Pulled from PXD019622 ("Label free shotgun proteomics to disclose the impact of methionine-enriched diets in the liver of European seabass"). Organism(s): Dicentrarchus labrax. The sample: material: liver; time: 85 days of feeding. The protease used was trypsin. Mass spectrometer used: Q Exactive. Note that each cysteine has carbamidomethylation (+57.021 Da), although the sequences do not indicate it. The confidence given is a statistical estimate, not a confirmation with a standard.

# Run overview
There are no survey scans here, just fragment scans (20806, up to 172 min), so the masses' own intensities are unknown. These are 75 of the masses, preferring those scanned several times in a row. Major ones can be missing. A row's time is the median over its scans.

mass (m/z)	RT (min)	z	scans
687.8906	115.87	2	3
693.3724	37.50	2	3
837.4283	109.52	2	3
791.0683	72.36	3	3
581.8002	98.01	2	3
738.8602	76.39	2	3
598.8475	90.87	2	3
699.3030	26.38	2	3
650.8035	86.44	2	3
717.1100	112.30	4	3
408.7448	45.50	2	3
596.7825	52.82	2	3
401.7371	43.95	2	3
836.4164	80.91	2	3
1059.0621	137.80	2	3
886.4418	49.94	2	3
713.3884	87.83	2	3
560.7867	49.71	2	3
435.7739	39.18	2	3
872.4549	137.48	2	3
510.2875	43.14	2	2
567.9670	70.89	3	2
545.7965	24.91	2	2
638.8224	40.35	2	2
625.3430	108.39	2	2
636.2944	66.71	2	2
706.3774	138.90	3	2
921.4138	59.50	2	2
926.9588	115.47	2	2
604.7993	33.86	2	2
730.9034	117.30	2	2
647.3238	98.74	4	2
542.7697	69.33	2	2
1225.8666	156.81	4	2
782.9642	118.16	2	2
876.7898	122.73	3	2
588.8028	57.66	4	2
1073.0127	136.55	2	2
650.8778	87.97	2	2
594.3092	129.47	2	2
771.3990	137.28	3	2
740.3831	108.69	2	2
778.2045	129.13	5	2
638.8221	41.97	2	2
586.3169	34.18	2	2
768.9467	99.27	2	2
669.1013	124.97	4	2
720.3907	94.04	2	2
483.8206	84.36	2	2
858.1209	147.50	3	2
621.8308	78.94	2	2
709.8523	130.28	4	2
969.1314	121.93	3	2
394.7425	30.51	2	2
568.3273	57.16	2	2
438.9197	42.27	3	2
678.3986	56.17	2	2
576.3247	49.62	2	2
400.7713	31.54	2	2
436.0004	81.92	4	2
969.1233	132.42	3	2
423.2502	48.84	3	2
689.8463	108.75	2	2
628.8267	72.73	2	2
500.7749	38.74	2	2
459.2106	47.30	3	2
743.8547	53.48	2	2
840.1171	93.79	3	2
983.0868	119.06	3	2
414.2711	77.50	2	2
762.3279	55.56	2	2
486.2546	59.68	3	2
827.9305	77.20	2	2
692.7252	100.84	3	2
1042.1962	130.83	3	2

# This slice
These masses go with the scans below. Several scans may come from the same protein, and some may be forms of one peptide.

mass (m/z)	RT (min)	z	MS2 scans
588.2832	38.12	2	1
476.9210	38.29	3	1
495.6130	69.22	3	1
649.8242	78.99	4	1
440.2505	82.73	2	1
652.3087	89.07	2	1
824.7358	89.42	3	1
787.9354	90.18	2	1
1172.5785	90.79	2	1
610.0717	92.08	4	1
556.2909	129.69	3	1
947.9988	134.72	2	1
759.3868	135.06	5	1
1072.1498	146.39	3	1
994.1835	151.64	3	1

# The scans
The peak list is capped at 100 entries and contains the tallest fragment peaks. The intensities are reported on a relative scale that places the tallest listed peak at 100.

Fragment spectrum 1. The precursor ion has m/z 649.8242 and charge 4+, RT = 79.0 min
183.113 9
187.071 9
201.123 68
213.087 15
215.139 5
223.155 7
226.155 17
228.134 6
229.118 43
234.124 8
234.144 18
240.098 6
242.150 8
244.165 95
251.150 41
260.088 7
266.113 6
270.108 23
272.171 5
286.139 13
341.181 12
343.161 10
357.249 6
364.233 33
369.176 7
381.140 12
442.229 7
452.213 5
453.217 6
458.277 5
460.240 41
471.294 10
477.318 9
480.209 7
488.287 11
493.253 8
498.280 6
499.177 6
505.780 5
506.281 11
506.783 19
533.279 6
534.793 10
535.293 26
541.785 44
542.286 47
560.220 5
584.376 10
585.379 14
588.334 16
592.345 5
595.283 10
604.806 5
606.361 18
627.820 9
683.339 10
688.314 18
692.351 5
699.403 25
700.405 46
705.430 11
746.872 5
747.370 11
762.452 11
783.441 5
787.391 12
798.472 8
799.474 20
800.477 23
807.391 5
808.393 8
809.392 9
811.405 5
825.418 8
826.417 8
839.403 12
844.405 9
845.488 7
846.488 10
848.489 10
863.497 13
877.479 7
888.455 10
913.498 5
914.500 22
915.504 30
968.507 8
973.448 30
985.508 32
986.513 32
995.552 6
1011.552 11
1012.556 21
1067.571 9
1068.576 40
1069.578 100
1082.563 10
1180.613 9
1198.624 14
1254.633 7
Top hit: KVSDEEVGEIQQSGDFFIKPESK
Assignment confidence: high
From: H/ACA ribonucleoprotein complex subunit DKC1 (dkc1, A0A8C4E0R6)
Fragment ions: y4 460.240, b9 973.448, b6 688.314, y2 234.144, y5 588.334, y13-NH3 2+ 747.370, y12-NH3 2+ 683.339, y7 848.489, b8 844.405, y11 2+ 627.820, y4-H2O 442.229, y11 1254.633, y8 2+ 498.280, y8 995.552, y13-H2O 2+ 746.872
Likely interfering peptide: LHIIEVGTPPTGNQPFPK, charge 3, m/z 649.02; its peaks: y2 244.165, b2 251.150, b3 364.233, b4 477.318, y4 488.287, b5 606.361, b6 705.430, b7 762.452, b8 863.497, y8 888.455, y9 985.508, y10 1082.563

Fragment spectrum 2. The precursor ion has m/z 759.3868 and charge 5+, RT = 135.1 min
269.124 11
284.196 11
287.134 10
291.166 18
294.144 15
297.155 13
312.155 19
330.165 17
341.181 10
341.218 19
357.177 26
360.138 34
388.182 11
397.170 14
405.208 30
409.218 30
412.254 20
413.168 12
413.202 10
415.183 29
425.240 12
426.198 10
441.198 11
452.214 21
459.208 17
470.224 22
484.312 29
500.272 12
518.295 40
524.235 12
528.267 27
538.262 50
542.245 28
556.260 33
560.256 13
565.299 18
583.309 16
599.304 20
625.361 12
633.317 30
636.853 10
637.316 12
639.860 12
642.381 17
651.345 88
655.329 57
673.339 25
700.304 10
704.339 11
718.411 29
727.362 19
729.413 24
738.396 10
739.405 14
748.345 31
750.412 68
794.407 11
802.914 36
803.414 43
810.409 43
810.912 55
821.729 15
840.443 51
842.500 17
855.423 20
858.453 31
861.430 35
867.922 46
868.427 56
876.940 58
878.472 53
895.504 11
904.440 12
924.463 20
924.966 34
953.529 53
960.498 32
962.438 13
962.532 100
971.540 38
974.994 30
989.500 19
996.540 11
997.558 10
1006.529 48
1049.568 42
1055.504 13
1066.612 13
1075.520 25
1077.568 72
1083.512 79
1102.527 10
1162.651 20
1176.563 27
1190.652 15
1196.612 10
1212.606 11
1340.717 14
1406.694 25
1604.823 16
Top hit: ELSGTIKEILGTAQSVGCTIDGRPPHDVIDDINSGK
Assignment confidence: very high
From: Large ribosomal subunit protein uL11 (rpl12, A0A8C4I484)
Fragment ions: y20 2+ 1083.512, y16 2+ iso1 868.427, y15 2+ iso1 810.912, b9-H2O 953.529, b8-H2O 840.443, y10 2+ 538.262, y16 2+ 867.922, y15 2+ 810.409, y5 518.295, b9 971.540, y8 861.430, y17 2+ iso1 924.966, y9 960.498, y7 748.345, b8 858.453, y4 405.208, y18 2+ 974.994, y6 633.317, internal IKEI 484.312, y22 2+ 1176.563, y13 1406.694, y10 1075.520, b7 729.413, b5-H2O 470.224, y17 2+ 924.463, b3-H2O 312.155, y3 291.166, b3 330.165, b6-H2O 583.309, b10-H2O 1066.612, internal ILG 284.196, y4-NH3 388.182, internal AQS-H2O 269.124, internal AQS 287.134
Likely interfering peptide: TEEVTIPSTELAQQVIEYAR, charge 3, m/z 759.72; its peaks: b3 360.138, y3 409.218, b4 459.208, b5 560.256, y5 651.345, b6 673.339, y6 750.412, y7 878.472, y8 1006.529, y9 1077.568, y10 1190.652, y14 1604.823

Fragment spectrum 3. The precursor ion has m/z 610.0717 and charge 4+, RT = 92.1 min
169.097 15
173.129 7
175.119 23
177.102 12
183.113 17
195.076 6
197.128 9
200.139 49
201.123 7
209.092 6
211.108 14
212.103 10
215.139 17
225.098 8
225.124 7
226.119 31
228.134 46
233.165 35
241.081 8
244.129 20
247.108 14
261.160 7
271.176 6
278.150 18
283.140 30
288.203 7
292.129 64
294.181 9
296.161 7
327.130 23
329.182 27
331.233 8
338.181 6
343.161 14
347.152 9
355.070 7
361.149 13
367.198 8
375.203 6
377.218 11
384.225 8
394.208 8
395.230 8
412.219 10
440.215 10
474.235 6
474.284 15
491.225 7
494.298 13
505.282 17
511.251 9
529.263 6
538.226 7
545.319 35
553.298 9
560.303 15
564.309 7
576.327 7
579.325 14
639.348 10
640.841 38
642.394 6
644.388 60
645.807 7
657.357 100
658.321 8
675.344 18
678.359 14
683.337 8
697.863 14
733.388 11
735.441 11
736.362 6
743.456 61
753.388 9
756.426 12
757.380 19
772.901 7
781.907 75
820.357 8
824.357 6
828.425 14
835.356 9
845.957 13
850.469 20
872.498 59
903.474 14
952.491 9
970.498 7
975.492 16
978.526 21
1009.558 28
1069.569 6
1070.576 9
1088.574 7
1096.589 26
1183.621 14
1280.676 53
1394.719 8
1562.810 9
Top hit: SGFINLDKPANPSSHEVVAWIR
Assignment confidence: very high
From: H/ACA ribonucleoprotein complex subunit DKC1 (dkc1, A0A8C4E0R6)
Fragment ions: y14 2+ 781.907, b3 292.129, y6 743.456, y5 644.388, y7 872.498, y11 1280.676, y11 2+ 640.841, y4 545.319, internal PAN 283.140, y8 1009.558, y9 1096.589, y1 175.119, y8 2+ 505.282, y3 474.284, y18 3+ 678.359, y16 2+ 903.474, internal NLD 343.161, y12 2+ 697.863, y10 1183.621, y15 2+ 845.957, y13 2+ 733.388, internal DKPA 412.219, y14 1562.810, y12 1394.719, y2 288.203, y15 3+ 564.309, y14-H2O 2+ 772.901, internal PSSHE 538.226, internal FIN 375.203, y2-NH3 271.176

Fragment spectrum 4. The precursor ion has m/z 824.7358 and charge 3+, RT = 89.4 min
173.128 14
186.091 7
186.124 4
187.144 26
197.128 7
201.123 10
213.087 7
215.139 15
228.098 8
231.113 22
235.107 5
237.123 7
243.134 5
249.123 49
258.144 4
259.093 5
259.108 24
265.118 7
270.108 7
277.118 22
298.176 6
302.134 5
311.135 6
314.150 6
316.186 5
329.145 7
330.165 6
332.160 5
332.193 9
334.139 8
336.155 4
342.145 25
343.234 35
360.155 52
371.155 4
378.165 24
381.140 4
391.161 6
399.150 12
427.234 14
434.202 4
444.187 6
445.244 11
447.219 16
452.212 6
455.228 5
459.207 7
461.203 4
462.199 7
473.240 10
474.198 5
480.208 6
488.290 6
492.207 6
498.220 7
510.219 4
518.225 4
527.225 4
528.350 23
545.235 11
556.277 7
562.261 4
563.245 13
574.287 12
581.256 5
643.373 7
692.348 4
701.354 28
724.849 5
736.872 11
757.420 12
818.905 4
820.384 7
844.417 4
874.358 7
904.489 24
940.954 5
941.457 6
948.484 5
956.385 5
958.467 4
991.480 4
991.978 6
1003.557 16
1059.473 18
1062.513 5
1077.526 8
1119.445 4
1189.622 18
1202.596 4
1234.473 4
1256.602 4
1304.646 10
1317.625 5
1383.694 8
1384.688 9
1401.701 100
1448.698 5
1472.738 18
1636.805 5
Top hit: EFTITGSTYAPDGEVFNDGKPVK
Assignment confidence: very high
From: Calcium-transporting ATPase (A0A8C4EF58)
Fragment ions: y13 1401.701, b3-H2O 360.155, a2 249.123, y3 343.234, y13 2+ 701.354, internal TI-CO 187.144, b3 378.165, y8 904.489, b2-H2O 259.108, y5 528.350, b2 277.118, y11 1189.622, y14 1472.738, y9 1003.557, internal TI 215.139, internal PDGE 399.150, b5-H2O 574.287, y7 757.420, y14 2+ 736.872, y12 1304.646, b4-H2O 473.240, y13-H2O iso1 1384.688, y13-H2O 1383.694, internal TY-CO 237.123, internal PDG 270.108, internal PDGEV 498.220, y6 643.373, internal PV 197.128, internal PD 213.087, internal TY 265.118, y18 2+ iso1 941.457, y19 2+ iso1 991.978, internal TIT-H2O 298.176, internal TIT 316.186, internal YA 235.107, y18 2+ 940.954, internal YAP 332.160, y19 2+ 991.480, internal GK 186.124, y13-H2O 2+ 692.348, internal TYA 336.155

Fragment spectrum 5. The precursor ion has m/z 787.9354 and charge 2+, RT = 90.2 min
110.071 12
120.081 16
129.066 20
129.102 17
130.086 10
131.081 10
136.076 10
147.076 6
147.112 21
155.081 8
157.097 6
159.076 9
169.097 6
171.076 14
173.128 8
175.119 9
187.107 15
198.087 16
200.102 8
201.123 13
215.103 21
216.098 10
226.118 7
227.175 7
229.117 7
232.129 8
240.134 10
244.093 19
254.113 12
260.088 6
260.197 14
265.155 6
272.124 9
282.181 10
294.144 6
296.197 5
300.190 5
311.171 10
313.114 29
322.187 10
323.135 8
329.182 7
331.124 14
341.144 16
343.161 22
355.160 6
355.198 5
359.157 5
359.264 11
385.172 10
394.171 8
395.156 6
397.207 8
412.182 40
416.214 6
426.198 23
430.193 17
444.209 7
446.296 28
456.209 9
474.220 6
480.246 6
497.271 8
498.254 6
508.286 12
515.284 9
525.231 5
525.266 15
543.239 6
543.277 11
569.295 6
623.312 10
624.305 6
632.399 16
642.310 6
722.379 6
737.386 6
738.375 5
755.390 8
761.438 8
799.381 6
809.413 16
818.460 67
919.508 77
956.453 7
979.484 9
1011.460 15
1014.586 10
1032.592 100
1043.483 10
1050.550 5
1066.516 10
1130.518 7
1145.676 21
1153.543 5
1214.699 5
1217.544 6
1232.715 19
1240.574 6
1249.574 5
Top hit: VDQSILTGESVSVLK
Assignment confidence: low
Close rivals: VDQSILTGESVSVIK - low
The sequence fits with Ile and with Leu.
From: Calcium-transporting ATPase (A0A8C4EF58)
Fragment ions (first sequence): y10 1032.592, y9 919.508, y8 818.460, b4-H2O 412.182, internal DQS-H2O 313.114, y4 446.296, b3 343.161, y1 147.112, y11 1145.676, b2 215.103, y12 1232.715, internal DQ 244.093, b4 430.193, y1-H2O 129.102, y6 632.399, internal QS-H2O 198.087, a2 187.107, b5-H2O 525.266, y2 260.197, internal DQS 331.124, internal SI 201.123, y10-NH3 2+ 508.286, b5 543.277, y3 359.264, internal QSI-H2O 311.171, internal SVL-H2O 282.181, y1-NH3 130.086, internal TG-CO 131.081, y10-H2O 1014.586, internal QS 216.098, a5 515.284, internal TG 159.076, internal SI-CO 173.128, y7 761.438, internal DQSI 444.209, internal QSI 329.182, internal IL 227.175, y12-H2O 1214.699, internal SVL 300.190

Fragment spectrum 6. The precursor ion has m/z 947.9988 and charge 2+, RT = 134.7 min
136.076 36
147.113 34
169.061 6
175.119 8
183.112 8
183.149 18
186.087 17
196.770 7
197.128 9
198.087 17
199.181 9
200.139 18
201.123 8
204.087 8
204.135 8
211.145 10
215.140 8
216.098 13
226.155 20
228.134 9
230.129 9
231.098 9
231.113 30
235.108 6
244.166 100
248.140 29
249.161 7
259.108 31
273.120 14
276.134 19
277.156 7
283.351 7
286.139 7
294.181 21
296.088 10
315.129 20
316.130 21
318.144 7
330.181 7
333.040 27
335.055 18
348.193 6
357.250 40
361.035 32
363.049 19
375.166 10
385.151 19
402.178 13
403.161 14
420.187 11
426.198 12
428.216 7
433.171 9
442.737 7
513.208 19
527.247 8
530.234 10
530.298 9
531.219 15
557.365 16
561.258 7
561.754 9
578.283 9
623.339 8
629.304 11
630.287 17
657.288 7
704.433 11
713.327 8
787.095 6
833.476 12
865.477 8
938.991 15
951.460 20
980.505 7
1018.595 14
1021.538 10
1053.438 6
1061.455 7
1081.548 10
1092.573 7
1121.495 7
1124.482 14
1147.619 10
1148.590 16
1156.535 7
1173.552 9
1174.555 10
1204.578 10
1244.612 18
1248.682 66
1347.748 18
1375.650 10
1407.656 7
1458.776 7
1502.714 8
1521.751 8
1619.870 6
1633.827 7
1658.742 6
Top hit: QFGSQVTENSIFSILPK
Assignment confidence: very high
From: Cysteine--tRNA ligase, cytoplasmic (cars1, A0A8C4EUS7)
Fragment ions: y2 244.166, y11 1248.682, y3 357.250, y1 147.113, b2-NH3 259.108, a2 248.140, b3-NH3 316.130, y2-H2O 226.155, b2 276.134, internal QV-CO 200.139, y12 1347.748, internal LP-CO 183.149, internal SQ-H2O 198.087, b6-NH3 630.287, y5 557.365, b5-NH3 531.219, p-H2O 2+ 938.991, y9 1018.595, b4-NH3 403.161, internal GSQ 273.120, b4-H2O 402.178, internal SQ 216.098, y6 704.433, b4 420.187, b6-H2O 629.304, b11-H2O iso1 1174.555, b5-H2O 530.234, internal LP 211.145, b11-H2O 1173.552, internal QV 228.134, internal TE 231.098, internal VT 201.123, internal VT-H2O 183.112, b13-H2O 1407.656, y13-NH3 1458.776, b15-H2O 1633.827, b10-NH3 1061.455, internal SIF-H2O 330.181, y15 1619.870, internal SIF 348.193, internal FS 235.108
Likely interfering peptide: GFPGYMYTDLATIYER, charge 2, m/z 948.94; its peaks: y1 175.119, y7 865.477, y8 980.505, y9 1081.548, y10 1244.612, y11 1375.650

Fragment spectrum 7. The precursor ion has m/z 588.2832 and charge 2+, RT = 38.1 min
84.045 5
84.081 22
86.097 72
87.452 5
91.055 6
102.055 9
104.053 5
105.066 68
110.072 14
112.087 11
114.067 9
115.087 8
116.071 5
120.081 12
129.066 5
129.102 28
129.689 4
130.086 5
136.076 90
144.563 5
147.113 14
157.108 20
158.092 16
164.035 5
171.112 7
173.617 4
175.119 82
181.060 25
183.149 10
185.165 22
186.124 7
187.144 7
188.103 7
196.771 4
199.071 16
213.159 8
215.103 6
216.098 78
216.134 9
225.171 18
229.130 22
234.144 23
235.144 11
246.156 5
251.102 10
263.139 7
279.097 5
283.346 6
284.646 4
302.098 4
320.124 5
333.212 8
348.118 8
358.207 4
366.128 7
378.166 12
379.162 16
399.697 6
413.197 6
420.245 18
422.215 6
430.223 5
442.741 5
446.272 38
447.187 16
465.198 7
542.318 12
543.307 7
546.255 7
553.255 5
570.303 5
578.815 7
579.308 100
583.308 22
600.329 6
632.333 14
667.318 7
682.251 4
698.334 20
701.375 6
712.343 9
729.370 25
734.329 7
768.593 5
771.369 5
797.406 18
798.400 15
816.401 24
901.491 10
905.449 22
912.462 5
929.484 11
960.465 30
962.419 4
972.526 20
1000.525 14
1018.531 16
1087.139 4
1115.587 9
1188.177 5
Top hit: SQYVDYSVSK
Assignment confidence: very high
From: H/ACA ribonucleoprotein complex subunit DKC1 (dkc1, A0A8C4E0R6)
Fragment ions: imm Y 136.076, b2 216.098, y8 960.465, y1-H2O 129.102, y2 234.144, imm K-NH3 84.081, y5 583.308, y6 698.334, y7 797.406, y4 420.245, b3 379.162, b2-NH3 199.071, y1 147.113, internal YVD 378.166, y2-H2O 216.134, y3 333.212, internal DYS-H2O 348.118, internal VDYS 465.198, internal DYS 366.128, a2 188.103, y1-NH3 130.086, imm Q-NH3 84.045
Likely interfering peptide: RICLGESLAR, charge 2, m/z 587.82; its peaks: y1 175.119, y2 246.156, b3 430.223, y4 446.272, b4 543.307, b5 600.329, y6 632.333, b6 729.370, b7 816.401, y8 905.449, b8 929.484, b9 1000.525, y9 1018.531

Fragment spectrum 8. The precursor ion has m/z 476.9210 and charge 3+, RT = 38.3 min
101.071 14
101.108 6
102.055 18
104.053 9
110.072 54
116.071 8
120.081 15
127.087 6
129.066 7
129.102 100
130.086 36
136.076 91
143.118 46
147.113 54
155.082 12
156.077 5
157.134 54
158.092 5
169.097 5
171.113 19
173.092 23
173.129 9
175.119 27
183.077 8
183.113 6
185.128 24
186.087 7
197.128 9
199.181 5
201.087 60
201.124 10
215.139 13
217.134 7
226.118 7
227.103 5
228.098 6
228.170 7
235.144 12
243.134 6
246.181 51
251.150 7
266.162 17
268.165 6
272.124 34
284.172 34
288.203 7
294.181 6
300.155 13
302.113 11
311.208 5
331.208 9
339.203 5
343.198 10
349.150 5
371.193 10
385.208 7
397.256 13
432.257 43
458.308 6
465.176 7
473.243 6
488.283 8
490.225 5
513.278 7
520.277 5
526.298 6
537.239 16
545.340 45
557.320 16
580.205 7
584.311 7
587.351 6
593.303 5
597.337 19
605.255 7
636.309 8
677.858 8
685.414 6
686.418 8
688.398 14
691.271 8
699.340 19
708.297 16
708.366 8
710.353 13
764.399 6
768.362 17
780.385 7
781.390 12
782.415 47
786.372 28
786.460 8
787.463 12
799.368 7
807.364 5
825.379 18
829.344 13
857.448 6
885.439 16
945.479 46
Top hit: LAEAVYGQAEIHK
Assignment confidence: very high
From: G3BP stress granule assembly factor 2a (g3bp2a, A0A8C4F6K2)
Fragment ions: y1-H2O 129.102, imm Y 136.076, a2 157.134, imm H 110.072, y1 147.113, y7 782.415, y8 945.479, y1-NH3 130.086, internal AEA 272.124, y2 284.172, b2 185.128, y5 597.337, imm E 102.055, y2-H2O 266.162, b9-H2O 885.439, imm Q 101.071, internal EAV 300.155, y3 397.256, internal AEAV 371.193, y6-NH3 708.366, b4 385.208, y8 2+ 473.243, imm K 101.108, y4 526.298, y7-H2O 764.399, internal YGQ 349.150
Likely interfering peptide: IRQDADSVITVGR, charge 3, m/z 477.26; its peaks: y1 175.119, y3 331.208, y4 432.257, b4 513.278, y5 545.340, b5 584.311, b6 699.340, b7 786.372

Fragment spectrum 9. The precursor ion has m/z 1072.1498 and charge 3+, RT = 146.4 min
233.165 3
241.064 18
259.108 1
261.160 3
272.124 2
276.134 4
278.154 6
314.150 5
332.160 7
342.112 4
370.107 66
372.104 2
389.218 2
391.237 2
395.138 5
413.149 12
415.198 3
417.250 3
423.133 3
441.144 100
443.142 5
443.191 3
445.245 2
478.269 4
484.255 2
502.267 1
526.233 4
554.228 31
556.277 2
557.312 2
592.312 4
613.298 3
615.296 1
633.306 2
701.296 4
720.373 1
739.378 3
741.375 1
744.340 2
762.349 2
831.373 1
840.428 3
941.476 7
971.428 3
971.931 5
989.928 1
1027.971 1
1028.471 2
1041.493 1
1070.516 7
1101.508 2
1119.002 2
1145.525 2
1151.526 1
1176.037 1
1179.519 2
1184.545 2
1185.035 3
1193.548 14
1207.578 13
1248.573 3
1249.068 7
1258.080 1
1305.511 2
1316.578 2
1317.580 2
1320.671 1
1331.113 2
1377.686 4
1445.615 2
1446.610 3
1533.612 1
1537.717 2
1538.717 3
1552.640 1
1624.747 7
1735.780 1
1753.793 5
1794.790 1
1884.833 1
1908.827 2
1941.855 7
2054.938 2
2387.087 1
Top hit: unknown

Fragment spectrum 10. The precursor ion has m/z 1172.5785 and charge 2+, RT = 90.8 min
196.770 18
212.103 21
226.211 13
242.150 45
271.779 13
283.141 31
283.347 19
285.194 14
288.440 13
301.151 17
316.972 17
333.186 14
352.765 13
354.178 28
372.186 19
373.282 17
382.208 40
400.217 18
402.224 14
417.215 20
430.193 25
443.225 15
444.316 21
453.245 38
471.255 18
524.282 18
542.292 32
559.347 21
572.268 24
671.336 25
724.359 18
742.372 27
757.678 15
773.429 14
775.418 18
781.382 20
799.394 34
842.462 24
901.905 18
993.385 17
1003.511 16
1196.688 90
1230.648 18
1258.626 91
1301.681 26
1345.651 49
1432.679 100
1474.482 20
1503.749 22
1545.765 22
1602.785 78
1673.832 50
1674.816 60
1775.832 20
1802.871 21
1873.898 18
Top hit: AAVASAAEAGISSPAADESEDALLK
Assignment confidence: very high
From: 26S proteasome non-ATPase regulatory subunit 4 (A0A8C4GSL8)
Fragment ions: y14 1432.679, y12 1258.626, y16 1602.785, y17 1673.832, y13 1345.651, b3 242.150, b5-H2O 382.208, b6-H2O 453.245, b10 799.394, b7 542.292, b9 742.372, b8 671.336, y15 1545.765, y4 444.316, y18 1802.871, y5 559.347, b10-H2O 781.382, y7 775.418, y19 1873.898, b6 471.255, b5 400.217, b9-H2O 724.359, b7-H2O 524.282, internal ASAA 301.151, y3 373.282

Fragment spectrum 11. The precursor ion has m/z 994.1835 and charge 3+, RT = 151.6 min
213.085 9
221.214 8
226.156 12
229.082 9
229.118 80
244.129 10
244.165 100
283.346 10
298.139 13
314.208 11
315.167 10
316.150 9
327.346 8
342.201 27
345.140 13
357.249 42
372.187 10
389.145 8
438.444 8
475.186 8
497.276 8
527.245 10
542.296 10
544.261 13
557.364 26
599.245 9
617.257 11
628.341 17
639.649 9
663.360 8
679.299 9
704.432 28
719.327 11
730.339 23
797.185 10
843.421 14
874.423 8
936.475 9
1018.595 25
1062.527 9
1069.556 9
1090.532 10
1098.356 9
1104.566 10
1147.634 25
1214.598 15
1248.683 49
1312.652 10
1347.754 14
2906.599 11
Compared with scan 6, this peptide measures about 1085.55 Da heavier. Shared peaks include that scan's y2, y3, y5, y6, y9, y11 and y12.
Top hit: DLLSDWLDKQFGSQVTENSIFSILPK
Assignment confidence: very high
From: Cysteine--tRNA ligase, cytoplasmic (cars1, A0A8C4EUS7)
Fragment ions: y2 244.165, b2 229.118, y11 1248.683, y3 357.249, y6 704.432, b3 342.201, y5 557.364, y10 1147.634, y9 1018.595, b6 730.339, b10 1214.598, b7 843.421, y12 1347.754, internal LSD-H2O 298.139, internal TEN 345.140, b5 544.261, y2-H2O 226.156, a3 314.208, internal SQV 315.167, b23 2+ 1312.652, internal DK 244.129, internal DKQ 372.187, y19 2+ 1069.556, internal LSD 316.150, internal SDW 389.145

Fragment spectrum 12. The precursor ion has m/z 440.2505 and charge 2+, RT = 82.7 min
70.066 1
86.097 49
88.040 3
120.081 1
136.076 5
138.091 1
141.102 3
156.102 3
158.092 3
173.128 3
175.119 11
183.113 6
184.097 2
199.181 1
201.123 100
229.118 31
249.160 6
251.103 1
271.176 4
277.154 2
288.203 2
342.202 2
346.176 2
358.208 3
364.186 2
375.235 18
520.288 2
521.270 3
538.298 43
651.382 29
Top hit: DLLYSIR
Assignment confidence: very high
From: Large ribosomal subunit protein uL29 (rpl35, A0A8C4NUQ8)
Fragment ions: a2 201.123, imm L/I 86.097, y4 538.298, b2 229.118, y5 651.382, y3 375.235, y1 175.119, internal LY-CO 249.160, imm Y 136.076, y2-NH3 271.176, y4-NH3 521.270, y3-NH3 358.208, y1-NH3 158.092, a1 88.040, y4-H2O 520.288, y2 288.203, b3 342.202, internal LYS 364.186, internal LY 277.154, internal LYS-H2O 346.176, internal YS 251.103

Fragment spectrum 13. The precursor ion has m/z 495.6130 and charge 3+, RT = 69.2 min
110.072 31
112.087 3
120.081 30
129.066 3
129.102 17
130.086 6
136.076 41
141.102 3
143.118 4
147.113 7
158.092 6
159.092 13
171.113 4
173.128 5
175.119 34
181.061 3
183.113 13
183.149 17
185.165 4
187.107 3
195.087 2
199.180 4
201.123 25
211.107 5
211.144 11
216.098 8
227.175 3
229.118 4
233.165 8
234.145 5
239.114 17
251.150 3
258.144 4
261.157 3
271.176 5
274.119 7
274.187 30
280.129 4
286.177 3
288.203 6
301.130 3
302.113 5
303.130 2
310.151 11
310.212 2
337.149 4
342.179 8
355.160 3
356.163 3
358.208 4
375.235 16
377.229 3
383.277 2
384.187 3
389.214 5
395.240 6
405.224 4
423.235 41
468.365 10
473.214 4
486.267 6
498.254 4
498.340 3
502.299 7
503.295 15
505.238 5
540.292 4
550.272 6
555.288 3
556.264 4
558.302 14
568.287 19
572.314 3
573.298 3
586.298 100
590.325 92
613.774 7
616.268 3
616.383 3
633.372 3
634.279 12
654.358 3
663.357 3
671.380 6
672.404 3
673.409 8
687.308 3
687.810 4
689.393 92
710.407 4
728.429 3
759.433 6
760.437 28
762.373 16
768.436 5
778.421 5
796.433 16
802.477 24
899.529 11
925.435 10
Top hit: HTALYPLVSQSLR
Assignment confidence: very high
From: peptidylprolyl isomerase (aip, A0A8C4IUP7)
Fragment ions: b5 586.298, y5 590.325, y6 689.393, imm Y 136.076, b4 423.235, y1 175.119, imm H 110.072, internal SL 201.123, y7 802.477, b5-H2O 568.287, internal PL-CO 183.149, b2 239.114, y3 375.235, b7 796.433, y4 503.295, a5 558.302, internal SL-H2O 183.113, b3 310.151, y8 899.529, internal PL 211.144, internal SQ 216.098, b6 2+ 342.179, a4 395.240, y4-NH3 486.267, y1-NH3 158.092, y2 288.203, y6-H2O 671.380, a7 768.436, internal SL-CO 173.128, b7-H2O 778.421, y2-NH3 271.176, y3-NH3 358.208, b4-H2O 405.224, y5-H2O 572.314, internal VS 187.107, imm R-NH3 112.087, internal TAL 286.177, y5-NH3 573.298, internal PLV 310.212, internal SQS 303.130
Likely interfering peptide: EVSGLLDVR, charge 2, m/z 494.28; its peaks: b2 229.118, y2 274.187, y3 389.214, y4 502.299, y6 672.404, y7 759.433

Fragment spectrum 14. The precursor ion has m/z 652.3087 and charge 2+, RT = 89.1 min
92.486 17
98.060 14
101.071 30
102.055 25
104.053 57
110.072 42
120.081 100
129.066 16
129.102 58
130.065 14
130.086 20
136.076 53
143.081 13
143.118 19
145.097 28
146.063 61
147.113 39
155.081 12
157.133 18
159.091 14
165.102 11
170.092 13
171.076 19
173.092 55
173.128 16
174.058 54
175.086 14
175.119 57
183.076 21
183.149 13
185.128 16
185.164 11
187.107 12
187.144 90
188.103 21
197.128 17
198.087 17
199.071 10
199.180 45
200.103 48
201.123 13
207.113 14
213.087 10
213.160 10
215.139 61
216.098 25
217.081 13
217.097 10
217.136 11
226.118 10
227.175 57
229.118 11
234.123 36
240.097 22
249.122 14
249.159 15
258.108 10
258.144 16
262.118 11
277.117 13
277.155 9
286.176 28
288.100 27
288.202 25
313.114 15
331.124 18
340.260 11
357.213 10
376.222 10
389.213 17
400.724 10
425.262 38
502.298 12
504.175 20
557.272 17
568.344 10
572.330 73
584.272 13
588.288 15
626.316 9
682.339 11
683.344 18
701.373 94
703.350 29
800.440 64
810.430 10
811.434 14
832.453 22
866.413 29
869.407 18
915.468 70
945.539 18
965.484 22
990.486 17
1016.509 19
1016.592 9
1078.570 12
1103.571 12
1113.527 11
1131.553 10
Top hit: [Acetyl]-MNTDVEFHIR
Assignment confidence: very high
From: Family with sequence similarity 91 member A1 (fam91a1, A0A8C4HEX3)
Fragment ions: imm F 120.081, y5 701.373, y4 572.330, y7 915.468, y6 800.440, a1 146.063, y1 175.119, imm M 104.053, b1 174.058, imm H 110.072, y3 425.262, b2 288.100, y2 288.202, imm E 102.055, b4 504.175, y8 1016.509, internal NTD 331.124, y9-NH3 2+ 557.272, internal NTD-H2O 313.114, y9-NH3 1113.527, y6 2+ 400.724

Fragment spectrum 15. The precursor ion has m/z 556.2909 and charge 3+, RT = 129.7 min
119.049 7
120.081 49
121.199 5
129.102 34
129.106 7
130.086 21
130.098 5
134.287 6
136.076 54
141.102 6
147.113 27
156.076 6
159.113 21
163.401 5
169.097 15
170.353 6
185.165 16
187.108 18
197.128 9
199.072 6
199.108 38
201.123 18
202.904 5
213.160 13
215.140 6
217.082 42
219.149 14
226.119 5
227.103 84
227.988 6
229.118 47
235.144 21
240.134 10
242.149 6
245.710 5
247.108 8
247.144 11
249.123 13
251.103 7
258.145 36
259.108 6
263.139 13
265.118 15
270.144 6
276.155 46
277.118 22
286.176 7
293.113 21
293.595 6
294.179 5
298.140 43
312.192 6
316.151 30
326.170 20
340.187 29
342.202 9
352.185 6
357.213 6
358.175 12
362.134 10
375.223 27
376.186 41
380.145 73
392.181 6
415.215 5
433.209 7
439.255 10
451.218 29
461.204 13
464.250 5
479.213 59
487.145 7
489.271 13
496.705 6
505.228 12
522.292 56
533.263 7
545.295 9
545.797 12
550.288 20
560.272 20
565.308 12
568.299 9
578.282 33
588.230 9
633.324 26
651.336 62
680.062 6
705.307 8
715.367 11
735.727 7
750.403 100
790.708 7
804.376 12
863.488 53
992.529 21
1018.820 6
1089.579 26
Top hit: VSEYVPEIVEFVEK
Assignment confidence: very high
From: Cysteine--tRNA ligase, cytoplasmic (cars1, A0A8C4EUS7)
Fragment ions: y6 750.403, internal PE 227.103, internal SEY 380.145, y5 651.336, b4 479.213, y4 522.292, imm Y 136.076, y7 863.488, imm F 120.081, internal VE 229.118, y2 276.155, b3-H2O 298.140, internal SE 217.082, internal VEF 376.186, internal PE-CO 199.108, y2-H2O 258.145, y1-H2O 129.102, b5 578.282, b3 316.151, internal PEI 340.187, a4 451.218, y3 375.223, y1 147.113, y9 1089.579, y5-H2O 633.324, internal EF 277.118, y8 992.529, internal YV-CO 235.144, a2 159.113, internal EY 293.113, y1-NH3 130.086, b5-H2O 560.272, p-H2O 3+ 550.288, y5 2+ 326.170, b2 187.108, internal VE-CO 201.123, internal IV-CO 185.165, b2-H2O 169.097, internal EY-CO 265.118, internal FV-CO 219.149, internal EF-CO 249.123, b4-H2O 461.204, internal IV 213.160, internal IVEF 489.271, internal YV 263.139, internal VEF-H2O 358.175, internal EFVE 505.228, b7 804.376, internal PEIVEF 715.367, internal FV 247.144, internal SEY-H2O 362.134, internal VPEI 439.255, internal PEIVE 568.299, internal VP 197.128, y9 2+ 545.295, internal EIV 342.202, internal EYV 392.181, internal EF-H2O 259.108, internal SE-H2O 199.072, y3-H2O 357.213

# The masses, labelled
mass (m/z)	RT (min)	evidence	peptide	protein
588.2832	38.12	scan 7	SQYVDYSVSK	dkc1
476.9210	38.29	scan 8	LAEAVYGQAEIHK	g3bp2a
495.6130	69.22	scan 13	HTALYPLVSQSLR	aip
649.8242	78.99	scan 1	KVSDEEVGEIQQSGDFFIKPESK	dkc1
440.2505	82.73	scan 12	DLLYSIR	rpl35
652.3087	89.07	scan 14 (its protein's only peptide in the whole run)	[Acetyl]-MNTDVEFHIR	fam91a1 (rests on one peptide)
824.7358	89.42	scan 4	EFTITGSTYAPDGEVFNDGKPVK	Calcium-transporting ATPase (A0A8C4EF58)
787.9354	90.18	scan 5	VDQSILTGESVSVLK (I or L uncertain)	Calcium-transporting ATPase (A0A8C4EF58)
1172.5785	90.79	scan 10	AAVASAAEAGISSPAADESEDALLK	26S proteasome non-ATPase regulatory subunit 4 (A0A8C4GSL8)
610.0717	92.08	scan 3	SGFINLDKPANPSSHEVVAWIR	dkc1
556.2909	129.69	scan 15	VSEYVPEIVEFVEK	cars1
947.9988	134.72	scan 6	QFGSQVTENSIFSILPK	cars1
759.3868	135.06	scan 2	ELSGTIKEILGTAQSVGCTIDGRPPHDVIDDINSGK	rpl12
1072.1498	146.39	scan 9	unlabelled	-
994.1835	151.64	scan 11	DLLSDWLDKQFGSQVTENSIFSILPK	cars1

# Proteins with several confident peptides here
- Scans 1, 3 and 7: 3 peptides of H/ACA ribonucleoprotein complex subunit DKC1 (dkc1, A0A8C4E0R6). These scans cover residues 17-39, 85-106 and 410-419 of its 504 residues.
- Scans 4 and 5: 2 peptides of Calcium-transporting ATPase (A0A8C4EF58). These scans cover residues 173-187 and 379-401 of its 1040 residues.
- Scans 6, 11 and 15: 3 peptides of Cysteine--tRNA ligase, cytoplasmic (cars1, A0A8C4EUS7). These scans cover residues 281-306 and 330-343 of its 833 residues.